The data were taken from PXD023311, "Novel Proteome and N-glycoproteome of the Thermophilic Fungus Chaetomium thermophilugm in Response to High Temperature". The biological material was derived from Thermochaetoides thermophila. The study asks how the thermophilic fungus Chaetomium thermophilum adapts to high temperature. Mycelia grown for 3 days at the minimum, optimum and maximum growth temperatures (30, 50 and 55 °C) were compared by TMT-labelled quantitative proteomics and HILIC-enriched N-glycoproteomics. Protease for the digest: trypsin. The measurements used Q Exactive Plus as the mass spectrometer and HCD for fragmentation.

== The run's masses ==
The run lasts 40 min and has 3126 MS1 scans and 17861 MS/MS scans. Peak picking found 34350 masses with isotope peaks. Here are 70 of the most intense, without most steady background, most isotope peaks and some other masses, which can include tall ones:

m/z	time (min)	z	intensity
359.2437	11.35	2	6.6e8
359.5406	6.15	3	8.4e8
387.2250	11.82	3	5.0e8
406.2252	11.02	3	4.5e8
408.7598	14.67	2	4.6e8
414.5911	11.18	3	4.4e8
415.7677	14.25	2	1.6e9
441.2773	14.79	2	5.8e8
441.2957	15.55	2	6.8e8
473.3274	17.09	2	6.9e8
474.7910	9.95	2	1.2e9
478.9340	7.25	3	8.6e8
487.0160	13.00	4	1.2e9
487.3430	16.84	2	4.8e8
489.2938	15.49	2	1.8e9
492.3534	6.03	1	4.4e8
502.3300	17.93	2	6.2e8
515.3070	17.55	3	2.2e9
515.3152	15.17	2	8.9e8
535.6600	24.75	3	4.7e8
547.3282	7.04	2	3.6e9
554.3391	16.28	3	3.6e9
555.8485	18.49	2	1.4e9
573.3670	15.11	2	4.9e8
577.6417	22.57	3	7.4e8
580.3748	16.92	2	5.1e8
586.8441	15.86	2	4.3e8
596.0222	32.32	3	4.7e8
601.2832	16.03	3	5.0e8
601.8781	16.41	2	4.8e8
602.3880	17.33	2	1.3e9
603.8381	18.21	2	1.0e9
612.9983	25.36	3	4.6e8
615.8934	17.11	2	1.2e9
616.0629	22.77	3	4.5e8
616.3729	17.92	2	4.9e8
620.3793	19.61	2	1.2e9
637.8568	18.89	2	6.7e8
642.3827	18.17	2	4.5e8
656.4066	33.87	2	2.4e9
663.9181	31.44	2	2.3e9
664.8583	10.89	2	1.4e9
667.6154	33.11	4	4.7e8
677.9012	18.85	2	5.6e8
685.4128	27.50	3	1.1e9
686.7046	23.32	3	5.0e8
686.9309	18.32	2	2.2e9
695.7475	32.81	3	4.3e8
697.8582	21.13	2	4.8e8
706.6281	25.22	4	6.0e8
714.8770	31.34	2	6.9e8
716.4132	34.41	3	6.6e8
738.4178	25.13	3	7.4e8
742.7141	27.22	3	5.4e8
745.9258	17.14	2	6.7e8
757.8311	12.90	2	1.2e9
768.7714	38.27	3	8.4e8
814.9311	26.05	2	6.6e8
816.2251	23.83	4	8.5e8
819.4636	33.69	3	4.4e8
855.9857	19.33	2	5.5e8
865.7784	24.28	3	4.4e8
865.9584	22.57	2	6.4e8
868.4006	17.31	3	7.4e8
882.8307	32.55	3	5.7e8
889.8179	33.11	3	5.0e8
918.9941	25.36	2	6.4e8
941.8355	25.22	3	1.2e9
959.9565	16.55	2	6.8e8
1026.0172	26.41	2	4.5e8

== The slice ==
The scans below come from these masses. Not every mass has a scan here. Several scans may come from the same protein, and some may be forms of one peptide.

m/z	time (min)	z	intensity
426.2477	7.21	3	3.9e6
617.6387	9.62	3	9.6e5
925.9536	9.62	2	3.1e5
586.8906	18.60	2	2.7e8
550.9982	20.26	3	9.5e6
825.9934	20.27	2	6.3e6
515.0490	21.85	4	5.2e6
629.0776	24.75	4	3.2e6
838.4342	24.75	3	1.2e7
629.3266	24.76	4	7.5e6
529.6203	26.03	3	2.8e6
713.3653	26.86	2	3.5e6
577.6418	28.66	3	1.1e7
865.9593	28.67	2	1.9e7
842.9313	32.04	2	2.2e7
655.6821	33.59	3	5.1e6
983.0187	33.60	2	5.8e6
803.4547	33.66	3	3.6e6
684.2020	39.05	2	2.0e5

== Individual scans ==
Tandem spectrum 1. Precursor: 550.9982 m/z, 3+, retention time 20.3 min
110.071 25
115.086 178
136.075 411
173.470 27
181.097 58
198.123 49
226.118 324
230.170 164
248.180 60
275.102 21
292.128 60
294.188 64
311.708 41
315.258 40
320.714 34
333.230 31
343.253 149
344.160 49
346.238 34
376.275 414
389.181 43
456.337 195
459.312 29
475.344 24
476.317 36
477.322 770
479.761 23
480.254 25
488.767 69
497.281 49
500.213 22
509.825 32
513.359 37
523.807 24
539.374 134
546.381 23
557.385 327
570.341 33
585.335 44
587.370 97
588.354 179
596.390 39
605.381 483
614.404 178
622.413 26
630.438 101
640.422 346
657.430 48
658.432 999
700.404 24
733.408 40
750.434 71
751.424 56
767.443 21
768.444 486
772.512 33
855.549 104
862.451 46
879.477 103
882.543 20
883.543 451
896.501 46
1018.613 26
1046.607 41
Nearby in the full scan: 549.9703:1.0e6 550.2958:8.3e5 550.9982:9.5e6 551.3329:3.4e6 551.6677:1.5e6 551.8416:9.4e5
Identified fragments:
m/z 376.275: y1
m/z 477.322: y2
m/z 605.381: y3
m/z 768.444: y4
m/z 896.501: y5
m/z 497.281: y6++
m/z 343.253: b1
m/z 456.337: b2
m/z 557.385: b3
m/z 658.432: b4
m/z 883.543: b6
m/z 1046.607: b7
m/z 459.312: y2-H2O
m/z 587.370: y3-H2O
m/z 588.354: y3-NH3
m/z 294.188: y3-H2O++
m/z 750.434: y4-H2O
m/z 751.424: y4-NH3
m/z 879.477: y5-NH3
m/z 488.767: y6-NH3++
m/z 539.374: b3-H2O
m/z 640.422: b4-H2O
m/z 315.258: a1
m/z 630.438: a4
m/z 855.549: a6
m/z 1018.613: a7
m/z 198.123: PQ-CO internal
m/z 226.118: PQ internal
m/z 292.128: QY internal
m/z 389.181: PQY internal
m/z 136.075: imm(Y)
m/z 230.170: whole tag
Match: (tmt)-LITTPQYQTK(tmt)
Estimated confidence: 99%
Next best: n/a

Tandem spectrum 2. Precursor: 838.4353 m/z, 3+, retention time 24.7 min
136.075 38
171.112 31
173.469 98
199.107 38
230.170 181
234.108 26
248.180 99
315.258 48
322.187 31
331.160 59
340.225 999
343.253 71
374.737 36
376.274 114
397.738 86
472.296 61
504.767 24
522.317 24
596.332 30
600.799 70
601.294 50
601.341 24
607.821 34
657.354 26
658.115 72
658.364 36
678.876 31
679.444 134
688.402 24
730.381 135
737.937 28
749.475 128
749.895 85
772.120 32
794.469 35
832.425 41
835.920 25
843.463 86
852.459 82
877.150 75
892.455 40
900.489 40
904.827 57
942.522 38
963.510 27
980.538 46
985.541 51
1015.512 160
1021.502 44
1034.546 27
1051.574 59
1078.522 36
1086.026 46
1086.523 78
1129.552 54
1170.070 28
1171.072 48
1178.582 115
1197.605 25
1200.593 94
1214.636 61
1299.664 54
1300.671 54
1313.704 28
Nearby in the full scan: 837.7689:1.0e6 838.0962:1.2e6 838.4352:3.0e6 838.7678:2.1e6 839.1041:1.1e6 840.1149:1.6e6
Identified fragments:
m/z 376.274: y1
m/z 679.444: y3
m/z 340.225: y3++
m/z 794.469: y4
m/z 397.738: y4++
m/z 980.538: y6
m/z 1051.574: y7
m/z 1214.636: y8
m/z 607.821: y8++
m/z 1313.704: y9
m/z 657.354: y9++
m/z 749.895: y11++
m/z 835.920: y13++
m/z 892.455: y14++
m/z 1021.502: y16++
m/z 1086.026: y17++
m/z 343.253: b1
m/z 472.296: b2
m/z 601.341: b3
m/z 730.381: b4
m/z 843.463: b5
m/z 900.489: b6
m/z 1015.512: b7
m/z 1129.552: b8
m/z 1200.593: b9
m/z 1299.664: b10
m/z 963.510: y6-NH3
m/z 1034.546: y7-NH3
m/z 1197.605: y8-NH3
m/z 315.258: a1
m/z 832.425: precursor-H2O+++
m/z 171.112: LG internal
m/z 136.075: imm(Y)
m/z 230.170: whole tag
m/z 1086.523: y17++ iso1
m/z 1300.671: b10 iso1
Match: (tmt)-IEEELGDNAVYAGEN(deam)FRK(tmt)
Estimated confidence: 99%
Next best: n/a

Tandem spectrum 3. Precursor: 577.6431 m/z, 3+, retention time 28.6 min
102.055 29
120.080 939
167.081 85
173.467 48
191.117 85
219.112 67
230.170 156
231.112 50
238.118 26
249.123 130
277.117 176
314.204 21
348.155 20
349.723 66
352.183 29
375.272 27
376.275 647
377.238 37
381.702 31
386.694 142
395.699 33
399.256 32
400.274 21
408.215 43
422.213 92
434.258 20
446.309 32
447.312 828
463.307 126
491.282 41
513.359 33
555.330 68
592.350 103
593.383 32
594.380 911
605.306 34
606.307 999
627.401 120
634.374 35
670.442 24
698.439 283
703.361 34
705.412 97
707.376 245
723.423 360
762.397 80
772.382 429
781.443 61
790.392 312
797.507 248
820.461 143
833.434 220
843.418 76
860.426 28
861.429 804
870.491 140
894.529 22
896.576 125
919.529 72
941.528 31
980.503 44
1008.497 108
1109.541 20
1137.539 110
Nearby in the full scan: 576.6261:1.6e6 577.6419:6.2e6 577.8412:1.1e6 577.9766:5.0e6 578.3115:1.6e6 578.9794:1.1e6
Identified fragments:
m/z 376.275: y1
m/z 447.312: y2
m/z 594.380: y3
m/z 723.423: y4
m/z 870.491: y5
m/z 941.528: y6
m/z 377.238: b1
m/z 434.258: b2
m/z 491.282: b3
m/z 606.307: b4
m/z 703.361: b5
m/z 790.392: b6
m/z 861.429: b7
m/z 1008.497: b8
m/z 1137.539: b9
m/z 705.412: y4-H2O
m/z 772.382: b6-H2O
m/z 843.418: b7-H2O
m/z 762.397: a6
m/z 833.434: a7
m/z 980.503: a8
m/z 1109.541: a9
m/z 191.117: AF-CO internal
m/z 219.112: AF internal
m/z 249.123: FE-CO internal
m/z 277.117: FE internal
m/z 348.155: AFE internal
m/z 102.055: imm(E)
m/z 120.080: imm(F)
m/z 230.170: whole tag
Match: (tmt)-FGGDPSAFEFAK(tmt)
Estimated confidence: 99%
Next best: n/a

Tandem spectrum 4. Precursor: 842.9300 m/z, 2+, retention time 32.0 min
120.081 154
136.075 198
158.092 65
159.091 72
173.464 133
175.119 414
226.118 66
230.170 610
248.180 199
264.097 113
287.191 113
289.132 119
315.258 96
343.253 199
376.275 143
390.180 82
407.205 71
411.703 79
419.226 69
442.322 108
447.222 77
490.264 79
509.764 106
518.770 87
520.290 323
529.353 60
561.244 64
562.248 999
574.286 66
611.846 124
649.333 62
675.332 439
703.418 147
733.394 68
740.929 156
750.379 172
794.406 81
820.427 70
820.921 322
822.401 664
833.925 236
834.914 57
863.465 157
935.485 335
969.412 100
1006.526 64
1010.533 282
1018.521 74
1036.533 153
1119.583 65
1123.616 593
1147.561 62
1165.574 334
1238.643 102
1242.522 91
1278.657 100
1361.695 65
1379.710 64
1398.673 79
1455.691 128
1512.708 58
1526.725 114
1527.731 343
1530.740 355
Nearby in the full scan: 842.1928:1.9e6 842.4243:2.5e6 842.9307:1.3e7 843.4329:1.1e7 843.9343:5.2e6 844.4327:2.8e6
Identified fragments:
m/z 175.119: y1
m/z 407.205: y3
m/z 520.290: y4
m/z 649.333: y5
m/z 750.379: y6
m/z 863.465: y7
m/z 1010.533: y8
m/z 1123.616: y9
m/z 1238.643: y10
m/z 1398.673: y11
m/z 287.191: b1
m/z 447.222: b2
m/z 562.248: b3
m/z 675.332: b4
m/z 822.401: b5
m/z 935.485: b6
m/z 1036.533: b7
m/z 1165.574: b8
m/z 1278.657: b9
m/z 1379.710: b10
m/z 158.092: y1-NH3
m/z 289.132: y2-NH3
m/z 390.180: y3-NH3
m/z 1018.521: b7-H2O
m/z 1147.561: b8-H2O
m/z 1361.695: b10-H2O
m/z 419.226: a2
m/z 794.406: a5
m/z 833.925: precursor-H2O++
m/z 120.081: imm(F)
m/z 230.170: whole tag
Match: (tmt)-GC(cam)DIFITELTMR
Estimated confidence: 99%
Next best: n/a

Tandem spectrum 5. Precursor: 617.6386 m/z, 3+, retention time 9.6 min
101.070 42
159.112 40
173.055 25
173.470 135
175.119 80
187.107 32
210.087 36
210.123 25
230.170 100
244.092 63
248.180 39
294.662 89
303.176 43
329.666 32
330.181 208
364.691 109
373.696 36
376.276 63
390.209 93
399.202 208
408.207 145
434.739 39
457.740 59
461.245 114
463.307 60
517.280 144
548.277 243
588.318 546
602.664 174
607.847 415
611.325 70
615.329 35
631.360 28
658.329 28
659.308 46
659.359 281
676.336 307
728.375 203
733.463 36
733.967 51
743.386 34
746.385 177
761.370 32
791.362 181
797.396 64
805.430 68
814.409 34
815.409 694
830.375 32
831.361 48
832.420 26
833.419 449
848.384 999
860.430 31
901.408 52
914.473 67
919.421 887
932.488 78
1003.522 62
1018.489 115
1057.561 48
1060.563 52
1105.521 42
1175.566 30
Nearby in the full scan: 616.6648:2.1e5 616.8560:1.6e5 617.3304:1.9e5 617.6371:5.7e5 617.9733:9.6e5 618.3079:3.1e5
Identified fragments:
m/z 175.119: y1
m/z 303.176: y3
m/z 390.209: y4
m/z 461.245: y5
m/z 548.277: y6
m/z 676.336: y7
m/z 791.362: y8
m/z 848.384: y9
m/z 919.421: y10
m/z 1018.489: y11
m/z 1105.521: y12
m/z 517.280: b3
m/z 588.318: b4
m/z 659.359: b5
m/z 746.385: b6
m/z 833.419: b7
m/z 932.488: b8
m/z 1003.522: b9
m/z 1175.566: b11
m/z 658.329: y7-H2O
m/z 659.308: y7-NH3
m/z 329.666: y7-H2O++
m/z 830.375: y9-H2O
m/z 831.361: y9-NH3
m/z 901.408: y10-H2O
m/z 728.375: b6-H2O
m/z 815.409: b7-H2O
m/z 914.473: b8-H2O
m/z 631.360: a5
m/z 159.112: SV-CO internal
m/z 173.055: GD internal
m/z 187.107: SV internal
m/z 244.092: DQ internal
m/z 101.070: imm(Q)
m/z 230.170: whole tag
Match: (tmt)-ASEAASSVAGDQSASGAR
Estimated confidence: 99%
Next best: n/a

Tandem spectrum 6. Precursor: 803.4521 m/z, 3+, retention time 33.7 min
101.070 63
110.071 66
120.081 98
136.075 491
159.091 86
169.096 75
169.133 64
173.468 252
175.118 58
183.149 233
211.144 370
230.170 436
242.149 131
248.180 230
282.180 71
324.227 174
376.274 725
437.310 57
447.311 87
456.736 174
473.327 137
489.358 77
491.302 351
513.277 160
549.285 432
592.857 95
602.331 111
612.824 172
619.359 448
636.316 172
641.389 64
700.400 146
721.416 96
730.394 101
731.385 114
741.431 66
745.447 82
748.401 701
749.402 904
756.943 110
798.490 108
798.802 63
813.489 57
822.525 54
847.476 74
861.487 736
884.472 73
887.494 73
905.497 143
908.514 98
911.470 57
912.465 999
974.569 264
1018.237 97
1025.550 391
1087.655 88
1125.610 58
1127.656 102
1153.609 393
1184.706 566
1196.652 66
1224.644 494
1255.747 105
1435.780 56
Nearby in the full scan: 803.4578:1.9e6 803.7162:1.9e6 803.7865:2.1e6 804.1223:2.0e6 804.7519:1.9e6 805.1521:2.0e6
Identified fragments:
m/z 376.274: y1
m/z 491.302: y2
m/z 619.359: y3
m/z 748.401: y4
m/z 861.487: y5
m/z 974.569: y6
m/z 1087.655: y7
m/z 1184.706: y8
m/z 592.857: y8++
m/z 1255.747: y9
m/z 549.285: b3
m/z 636.316: b4
m/z 749.402: b5
m/z 912.465: b6
m/z 1025.550: b7
m/z 1153.609: b8
m/z 1224.644: b9
m/z 602.331: y3-NH3
m/z 730.394: y4-H2O
m/z 731.385: b5-H2O
m/z 884.472: a6
m/z 1125.610: a8
m/z 1196.652: a9
m/z 169.096: AP internal
m/z 183.149: PL-CO internal
m/z 211.144: PL internal
m/z 242.149: LQ internal
m/z 282.180: APL internal
m/z 324.227: PLI internal
m/z 437.310: PLIL internal
m/z 101.070: imm(Q)
m/z 120.081: imm(F)
m/z 136.075: imm(Y)
m/z 230.170: whole tag
Match: (tmt)-GFN(deam)SIYLQAPLILEQDK(tmt)
Estimated confidence: 98%
Next best: n/a

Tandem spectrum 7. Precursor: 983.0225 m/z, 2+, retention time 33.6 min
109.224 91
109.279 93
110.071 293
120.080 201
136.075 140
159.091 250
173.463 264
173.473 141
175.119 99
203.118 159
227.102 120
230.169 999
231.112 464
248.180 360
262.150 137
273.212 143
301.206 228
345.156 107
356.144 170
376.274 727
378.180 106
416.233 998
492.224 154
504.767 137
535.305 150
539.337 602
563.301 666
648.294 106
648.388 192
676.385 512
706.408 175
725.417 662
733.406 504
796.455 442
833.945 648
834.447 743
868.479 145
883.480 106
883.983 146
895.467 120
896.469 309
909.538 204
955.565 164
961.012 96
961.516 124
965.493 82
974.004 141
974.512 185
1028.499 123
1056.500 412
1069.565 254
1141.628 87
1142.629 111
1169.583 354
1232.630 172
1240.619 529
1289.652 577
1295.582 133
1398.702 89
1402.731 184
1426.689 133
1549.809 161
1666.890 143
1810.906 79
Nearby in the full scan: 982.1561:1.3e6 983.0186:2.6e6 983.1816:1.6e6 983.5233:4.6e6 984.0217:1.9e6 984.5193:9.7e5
Identified fragments:
m/z 376.274: y1
m/z 539.337: y2
m/z 725.417: y3
m/z 796.455: y4
m/z 909.538: y5
m/z 1069.565: y6
m/z 1232.630: y7
m/z 1289.652: y8
m/z 1402.731: y9
m/z 1549.809: y10
m/z 301.206: b1
m/z 416.233: b2
m/z 563.301: b3
m/z 676.385: b4
m/z 733.406: b5
m/z 896.469: b6
m/z 1056.500: b7
m/z 1169.583: b8
m/z 1240.619: b9
m/z 1426.689: b10
m/z 273.212: a1
m/z 535.305: a3
m/z 648.388: a4
m/z 868.479: a6
m/z 1028.499: a7
m/z 1398.702: a10
m/z 974.004: precursor-H2O++
m/z 974.512: precursor-NH3++
m/z 345.156: C(cam)LA internal
m/z 120.080: imm(F)
m/z 136.075: imm(Y)
m/z 159.091: imm(W)
m/z 230.169: whole tag
Match: (tmt)-ADFIGYC(cam)LAWYK(tmt)
Estimated confidence: 99%
Next best: n/a

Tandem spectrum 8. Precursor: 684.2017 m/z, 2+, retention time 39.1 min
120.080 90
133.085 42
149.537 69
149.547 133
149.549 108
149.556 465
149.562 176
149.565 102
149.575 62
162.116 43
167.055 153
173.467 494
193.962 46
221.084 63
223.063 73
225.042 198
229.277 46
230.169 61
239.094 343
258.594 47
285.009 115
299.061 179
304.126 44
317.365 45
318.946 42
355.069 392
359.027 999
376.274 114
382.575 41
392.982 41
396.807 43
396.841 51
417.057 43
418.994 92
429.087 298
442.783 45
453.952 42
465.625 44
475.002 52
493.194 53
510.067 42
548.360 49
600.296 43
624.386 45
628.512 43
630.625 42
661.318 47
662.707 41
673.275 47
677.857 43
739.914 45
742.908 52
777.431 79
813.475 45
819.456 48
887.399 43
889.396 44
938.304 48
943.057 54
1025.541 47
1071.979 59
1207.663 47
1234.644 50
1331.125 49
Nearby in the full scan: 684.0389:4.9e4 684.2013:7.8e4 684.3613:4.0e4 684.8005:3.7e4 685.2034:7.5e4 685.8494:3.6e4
Identified fragments: no ion series assigned
Match: no peptide assigned

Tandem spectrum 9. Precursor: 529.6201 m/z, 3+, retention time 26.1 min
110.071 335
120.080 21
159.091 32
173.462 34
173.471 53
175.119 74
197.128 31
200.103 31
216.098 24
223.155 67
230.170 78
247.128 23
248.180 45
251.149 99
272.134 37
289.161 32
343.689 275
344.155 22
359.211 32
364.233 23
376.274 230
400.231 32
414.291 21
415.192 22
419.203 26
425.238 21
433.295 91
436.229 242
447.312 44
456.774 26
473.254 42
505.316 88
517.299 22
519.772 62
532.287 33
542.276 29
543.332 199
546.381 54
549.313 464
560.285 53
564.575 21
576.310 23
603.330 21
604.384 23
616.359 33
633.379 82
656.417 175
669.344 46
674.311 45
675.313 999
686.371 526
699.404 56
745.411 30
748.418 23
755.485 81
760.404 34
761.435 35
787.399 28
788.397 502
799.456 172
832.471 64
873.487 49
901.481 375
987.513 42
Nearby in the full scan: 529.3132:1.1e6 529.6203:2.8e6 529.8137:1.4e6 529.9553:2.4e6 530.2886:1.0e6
Identified fragments:
m/z 175.119: y1
m/z 289.161: y2
m/z 436.229: y3
m/z 549.313: y4
m/z 686.371: y5
m/z 343.689: y5++
m/z 799.456: y6
m/z 400.231: y6++
m/z 456.774: y7++
m/z 359.211: b1
m/z 473.254: b2
m/z 560.285: b3
m/z 675.313: b4
m/z 788.397: b5
m/z 901.481: b6
m/z 519.772: b7++
m/z 576.310: b8++
m/z 272.134: y2-NH3
m/z 419.203: y3-NH3
m/z 669.344: y5-NH3
m/z 542.276: b3-H2O
m/z 532.287: a3
m/z 760.404: a5
m/z 873.487: a6
m/z 223.155: LH-CO internal
m/z 251.149: LH internal
m/z 364.233: ILH internal
m/z 110.071: imm(H)
m/z 120.080: imm(F)
m/z 230.170: whole tag
Match: (tmt)-ENSDILHLFNR
Estimated confidence: 99%
Next best: n/a

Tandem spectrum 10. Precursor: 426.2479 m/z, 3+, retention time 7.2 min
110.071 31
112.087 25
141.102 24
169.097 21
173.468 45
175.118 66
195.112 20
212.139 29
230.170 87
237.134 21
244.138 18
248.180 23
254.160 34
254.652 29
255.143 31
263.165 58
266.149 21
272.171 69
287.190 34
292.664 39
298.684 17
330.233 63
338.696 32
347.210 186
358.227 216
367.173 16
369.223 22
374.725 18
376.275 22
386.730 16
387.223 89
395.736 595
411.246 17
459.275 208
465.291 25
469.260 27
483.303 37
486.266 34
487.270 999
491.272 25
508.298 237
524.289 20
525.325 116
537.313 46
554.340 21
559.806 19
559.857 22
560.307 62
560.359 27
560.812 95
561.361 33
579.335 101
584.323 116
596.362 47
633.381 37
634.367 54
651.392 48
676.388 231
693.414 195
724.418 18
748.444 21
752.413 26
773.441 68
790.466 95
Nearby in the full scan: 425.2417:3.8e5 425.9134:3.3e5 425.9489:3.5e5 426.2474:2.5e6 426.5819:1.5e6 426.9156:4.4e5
Identified fragments:
m/z 175.118: y1
m/z 272.171: y2
m/z 525.325: y4
m/z 263.165: y4++
m/z 596.362: y5
m/z 298.684: y5++
m/z 693.414: y6
m/z 347.210: y6++
m/z 790.466: y7
m/z 395.736: y7++
m/z 287.190: b1
m/z 358.227: b2
m/z 487.270: b3
m/z 584.323: b4
m/z 752.413: b6
m/z 254.160: y2-H2O
m/z 255.143: y2-NH3
m/z 411.246: y3-NH3
m/z 508.298: y4-NH3
m/z 254.652: y4-NH3++
m/z 579.335: y5-NH3
m/z 676.388: y6-NH3
m/z 338.696: y6-NH3++
m/z 773.441: y7-NH3
m/z 387.223: y7-NH3++
m/z 469.260: b3-H2O
m/z 330.233: a2
m/z 459.275: a3
m/z 724.418: a6
m/z 141.102: PA-CO internal
m/z 169.097: PA internal
m/z 195.112: PP internal
m/z 266.149: PPA internal
m/z 112.087: imm(R-NH3)
m/z 230.170: whole tag
Match: (tmt)-GAEPPAPRPR
Estimated confidence: 99%
Next best: n/a

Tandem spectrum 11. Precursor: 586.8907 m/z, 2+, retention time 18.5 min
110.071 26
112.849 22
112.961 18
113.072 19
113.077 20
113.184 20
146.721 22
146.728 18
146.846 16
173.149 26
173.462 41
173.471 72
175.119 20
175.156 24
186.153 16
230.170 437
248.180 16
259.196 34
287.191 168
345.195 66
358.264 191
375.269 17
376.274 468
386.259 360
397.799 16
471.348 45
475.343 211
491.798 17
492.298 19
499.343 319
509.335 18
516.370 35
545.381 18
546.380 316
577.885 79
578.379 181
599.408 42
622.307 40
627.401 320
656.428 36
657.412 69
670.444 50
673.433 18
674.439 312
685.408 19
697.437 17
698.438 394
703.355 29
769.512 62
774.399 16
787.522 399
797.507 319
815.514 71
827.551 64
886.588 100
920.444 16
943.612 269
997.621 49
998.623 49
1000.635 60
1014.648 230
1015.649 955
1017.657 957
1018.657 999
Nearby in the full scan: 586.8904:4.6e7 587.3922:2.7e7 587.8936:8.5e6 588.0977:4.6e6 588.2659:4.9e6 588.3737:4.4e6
Identified fragments:
m/z 376.274: y1
m/z 475.343: y2
m/z 546.380: y3
m/z 674.439: y4
m/z 787.522: y5
m/z 886.588: y6
m/z 287.191: b1
m/z 386.259: b2
m/z 499.343: b3
m/z 627.401: b4
m/z 698.438: b5
m/z 797.507: b6
m/z 656.428: y4-H2O
m/z 657.412: y4-NH3
m/z 259.196: a1
m/z 358.264: a2
m/z 471.348: a3
m/z 599.408: a4
m/z 670.444: a5
m/z 769.512: a6
m/z 577.885: precursor-H2O++
m/z 578.379: precursor-NH3++
m/z 230.170: whole tag
Match: (tmt)-GVLQAVK(tmt)
Estimated confidence: 99%
Next best: n/a

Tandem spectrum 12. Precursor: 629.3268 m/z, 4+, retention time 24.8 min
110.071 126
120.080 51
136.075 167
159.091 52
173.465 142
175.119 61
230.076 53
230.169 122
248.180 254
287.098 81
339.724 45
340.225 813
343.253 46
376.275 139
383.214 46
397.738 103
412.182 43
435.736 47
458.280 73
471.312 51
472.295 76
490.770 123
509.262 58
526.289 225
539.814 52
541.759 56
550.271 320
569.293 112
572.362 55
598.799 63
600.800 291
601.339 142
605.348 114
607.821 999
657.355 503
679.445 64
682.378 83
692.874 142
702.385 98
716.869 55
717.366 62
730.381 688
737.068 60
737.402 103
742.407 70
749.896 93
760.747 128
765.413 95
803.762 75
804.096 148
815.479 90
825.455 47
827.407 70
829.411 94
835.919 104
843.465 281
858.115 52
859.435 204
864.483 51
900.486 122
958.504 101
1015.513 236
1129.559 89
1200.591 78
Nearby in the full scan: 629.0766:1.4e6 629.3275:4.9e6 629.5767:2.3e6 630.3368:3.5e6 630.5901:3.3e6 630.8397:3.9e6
Identified fragments:
m/z 376.275: y1
m/z 679.445: y3
m/z 340.225: y3++
m/z 397.738: y4++
m/z 490.770: y6++
m/z 526.289: y7++
m/z 607.821: y8++
m/z 657.355: y9++
m/z 692.874: y10++
m/z 749.896: y11++
m/z 835.919: y13++
m/z 343.253: b1
m/z 472.295: b2
m/z 601.339: b3
m/z 730.381: b4
m/z 843.465: b5
m/z 900.486: b6
m/z 1015.513: b7
m/z 1129.559: b8
m/z 1200.591: b9
m/z 827.407: y13-NH3++
m/z 825.455: b5-H2O
m/z 702.385: a4
m/z 230.076: DN internal
m/z 287.098: GDN internal
m/z 120.080: imm(F)
m/z 136.075: imm(Y)
m/z 230.169: whole tag
Match: (tmt)-IEEELGDNAVYAGEN(deam)FRK(tmt) as its M+1 isotope
Estimated confidence: 90%
Next best: n/a

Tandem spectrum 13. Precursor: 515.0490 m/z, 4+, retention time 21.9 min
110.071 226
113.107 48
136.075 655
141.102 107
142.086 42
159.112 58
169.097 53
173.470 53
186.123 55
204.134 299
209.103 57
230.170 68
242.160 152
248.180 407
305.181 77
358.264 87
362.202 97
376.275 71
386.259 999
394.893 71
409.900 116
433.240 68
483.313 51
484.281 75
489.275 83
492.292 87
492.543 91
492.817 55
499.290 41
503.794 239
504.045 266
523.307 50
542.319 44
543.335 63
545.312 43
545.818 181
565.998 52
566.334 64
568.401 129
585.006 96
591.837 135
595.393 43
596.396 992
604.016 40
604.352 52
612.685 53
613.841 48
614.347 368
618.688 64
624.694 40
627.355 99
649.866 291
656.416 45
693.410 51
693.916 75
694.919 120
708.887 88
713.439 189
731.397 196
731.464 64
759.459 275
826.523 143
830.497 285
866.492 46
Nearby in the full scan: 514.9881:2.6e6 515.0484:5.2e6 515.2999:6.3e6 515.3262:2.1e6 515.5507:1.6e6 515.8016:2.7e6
Identified fragments:
m/z 376.275: y1
m/z 489.275: y7++
m/z 545.818: y8++
m/z 614.347: y9++
m/z 409.900: y9+++
m/z 649.866: y10++
m/z 731.397: y11++
m/z 386.259: b2
m/z 483.313: b3
m/z 596.396: b4
m/z 759.459: b5
m/z 830.497: b6
m/z 484.281: b7++
m/z 358.264: a2
m/z 568.401: a4
m/z 731.464: a5
m/z 209.103: AH internal
m/z 110.071: imm(H)
m/z 136.075: imm(Y)
m/z 230.170: whole tag
Match: (tmt)-GVPLYAHISD(cam)LAGTK(tmt)
Estimated confidence: 60%
Next best: (tmt)-GVPLYAH(cam)ISDLAGTK(tmt) (confidence 10%); something else (confidence 30%)
The peaks do not settle the modification site.

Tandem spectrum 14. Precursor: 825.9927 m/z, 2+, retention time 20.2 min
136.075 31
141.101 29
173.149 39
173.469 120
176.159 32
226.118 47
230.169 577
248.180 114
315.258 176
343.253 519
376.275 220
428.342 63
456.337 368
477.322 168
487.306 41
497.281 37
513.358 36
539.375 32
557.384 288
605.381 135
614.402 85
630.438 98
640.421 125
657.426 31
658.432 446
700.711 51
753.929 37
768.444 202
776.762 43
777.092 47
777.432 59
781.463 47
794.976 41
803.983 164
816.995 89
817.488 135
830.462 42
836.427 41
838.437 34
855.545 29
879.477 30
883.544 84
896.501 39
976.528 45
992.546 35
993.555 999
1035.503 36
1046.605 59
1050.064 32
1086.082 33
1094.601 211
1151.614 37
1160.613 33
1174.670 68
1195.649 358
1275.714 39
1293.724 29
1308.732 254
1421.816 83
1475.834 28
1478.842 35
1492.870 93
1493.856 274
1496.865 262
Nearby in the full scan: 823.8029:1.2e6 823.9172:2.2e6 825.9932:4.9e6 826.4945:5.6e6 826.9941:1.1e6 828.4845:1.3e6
Same neutral mass as scan 1, at another charge and at about the same time. Shared peaks include scan 1's b6, b7, y1, y2, y3, y4, y5 and y6++.
Identified fragments:
m/z 376.275: y1
m/z 477.322: y2
m/z 605.381: y3
m/z 768.444: y4
m/z 896.501: y5
m/z 993.555: y6
m/z 497.281: y6++
m/z 1094.601: y7
m/z 1195.649: y8
m/z 1308.732: y9
m/z 343.253: b1
m/z 456.337: b2
m/z 557.384: b3
m/z 658.432: b4
m/z 883.544: b6
m/z 1046.605: b7
m/z 1174.670: b8
m/z 1275.714: b9
m/z 879.477: y5-NH3
m/z 976.528: y6-NH3
m/z 539.375: b3-H2O
m/z 640.421: b4-H2O
m/z 315.258: a1
m/z 428.342: a2
m/z 630.438: a4
m/z 855.545: a6
m/z 816.995: precursor-H2O++
m/z 226.118: PQ internal
m/z 136.075: imm(Y)
m/z 230.169: whole tag
Match: (tmt)-LITTPQYQTK(tmt)
Estimated confidence: 99%
Next best: n/a

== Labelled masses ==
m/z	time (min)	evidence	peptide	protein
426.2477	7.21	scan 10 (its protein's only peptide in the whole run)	(tmt)-GAEPPAPRPR	Exocyst complex component SEC5 (G0S5U5) (rests on one peptide)
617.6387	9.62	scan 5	(tmt)-ASEAASSVAGDQSASGAR	General negative regulator of transcription subunit 4 (G0S8U0)
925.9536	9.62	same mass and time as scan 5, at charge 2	(tmt)-ASEAASSVAGDQSASGAR	General negative regulator of transcription subunit 4 (G0S8U0)
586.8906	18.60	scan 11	(tmt)-GVLQAVK(tmt)	Enolase (G0SGR6)
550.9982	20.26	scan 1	(tmt)-LITTPQYQTK(tmt)	Hemerythrin-like domain-containing protein (G0SC01)
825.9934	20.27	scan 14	(tmt)-LITTPQYQTK(tmt)	Hemerythrin-like domain-containing protein (G0SC01)
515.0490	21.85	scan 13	(tmt)-GVPLYAHISD(cam)LAGTK(tmt) (uncertain)	Enolase (G0SGR6), if the peptide is right
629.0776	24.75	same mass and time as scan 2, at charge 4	(tmt)-IEEELGDNAVYAGEN(deam)FRK(tmt)	Enolase (G0SGR6)
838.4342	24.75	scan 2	(tmt)-IEEELGDNAVYAGEN(deam)FRK(tmt)	Enolase (G0SGR6)
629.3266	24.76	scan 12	(tmt)-IEEELGDNAVYAGEN(deam)FRK(tmt) as its M+1 isotope	Enolase (G0SGR6)
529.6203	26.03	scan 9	(tmt)-ENSDILHLFNR	General negative regulator of transcription subunit 4 (G0S8U0)
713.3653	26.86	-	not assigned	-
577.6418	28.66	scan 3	(tmt)-FGGDPSAFEFAK(tmt)	General negative regulator of transcription subunit 4 (G0S8U0)
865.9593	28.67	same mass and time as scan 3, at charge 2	(tmt)-FGGDPSAFEFAK(tmt)	General negative regulator of transcription subunit 4 (G0S8U0)
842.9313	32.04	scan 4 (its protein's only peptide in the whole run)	(tmt)-GC(cam)DIFITELTMR	Core Histone H2A/H2B/H3 domain-containing protein (G0S4E4) (rests on one peptide)
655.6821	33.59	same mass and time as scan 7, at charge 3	(tmt)-ADFIGYC(cam)LAWYK(tmt)	Hemerythrin-like domain-containing protein (G0SC01)
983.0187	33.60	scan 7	(tmt)-ADFIGYC(cam)LAWYK(tmt)	Hemerythrin-like domain-containing protein (G0SC01)
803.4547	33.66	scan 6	(tmt)-GFN(deam)SIYLQAPLILEQDK(tmt)	Hemerythrin-like domain-containing protein (G0SC01)
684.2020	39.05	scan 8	not assigned	-

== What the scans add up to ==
- Scans 1, 6, 7 and 14: 3 peptides of Hemerythrin-like domain-containing protein (CTHT_0055400, G0SC01, Chaetomium thermophilum). These scans cover residues 48-57 and 79-107 of its 307 residues.
- Scans 2, 11 and 12: 2 peptides of Enolase (CTHT_0067300, G0SGR6, Chaetomium thermophilum). These scans cover residues 61-67 and 417-434 of its 438 residues. Scan 13 may belong here too.
- Scans 3, 5 and 9: 3 peptides of General negative regulator of transcription subunit 4 (CTHT_0043390, G0S8U0, Chaetomium thermophilum). These scans cover residues 392-403, 422-439 and 639-649 of its 1709 residues.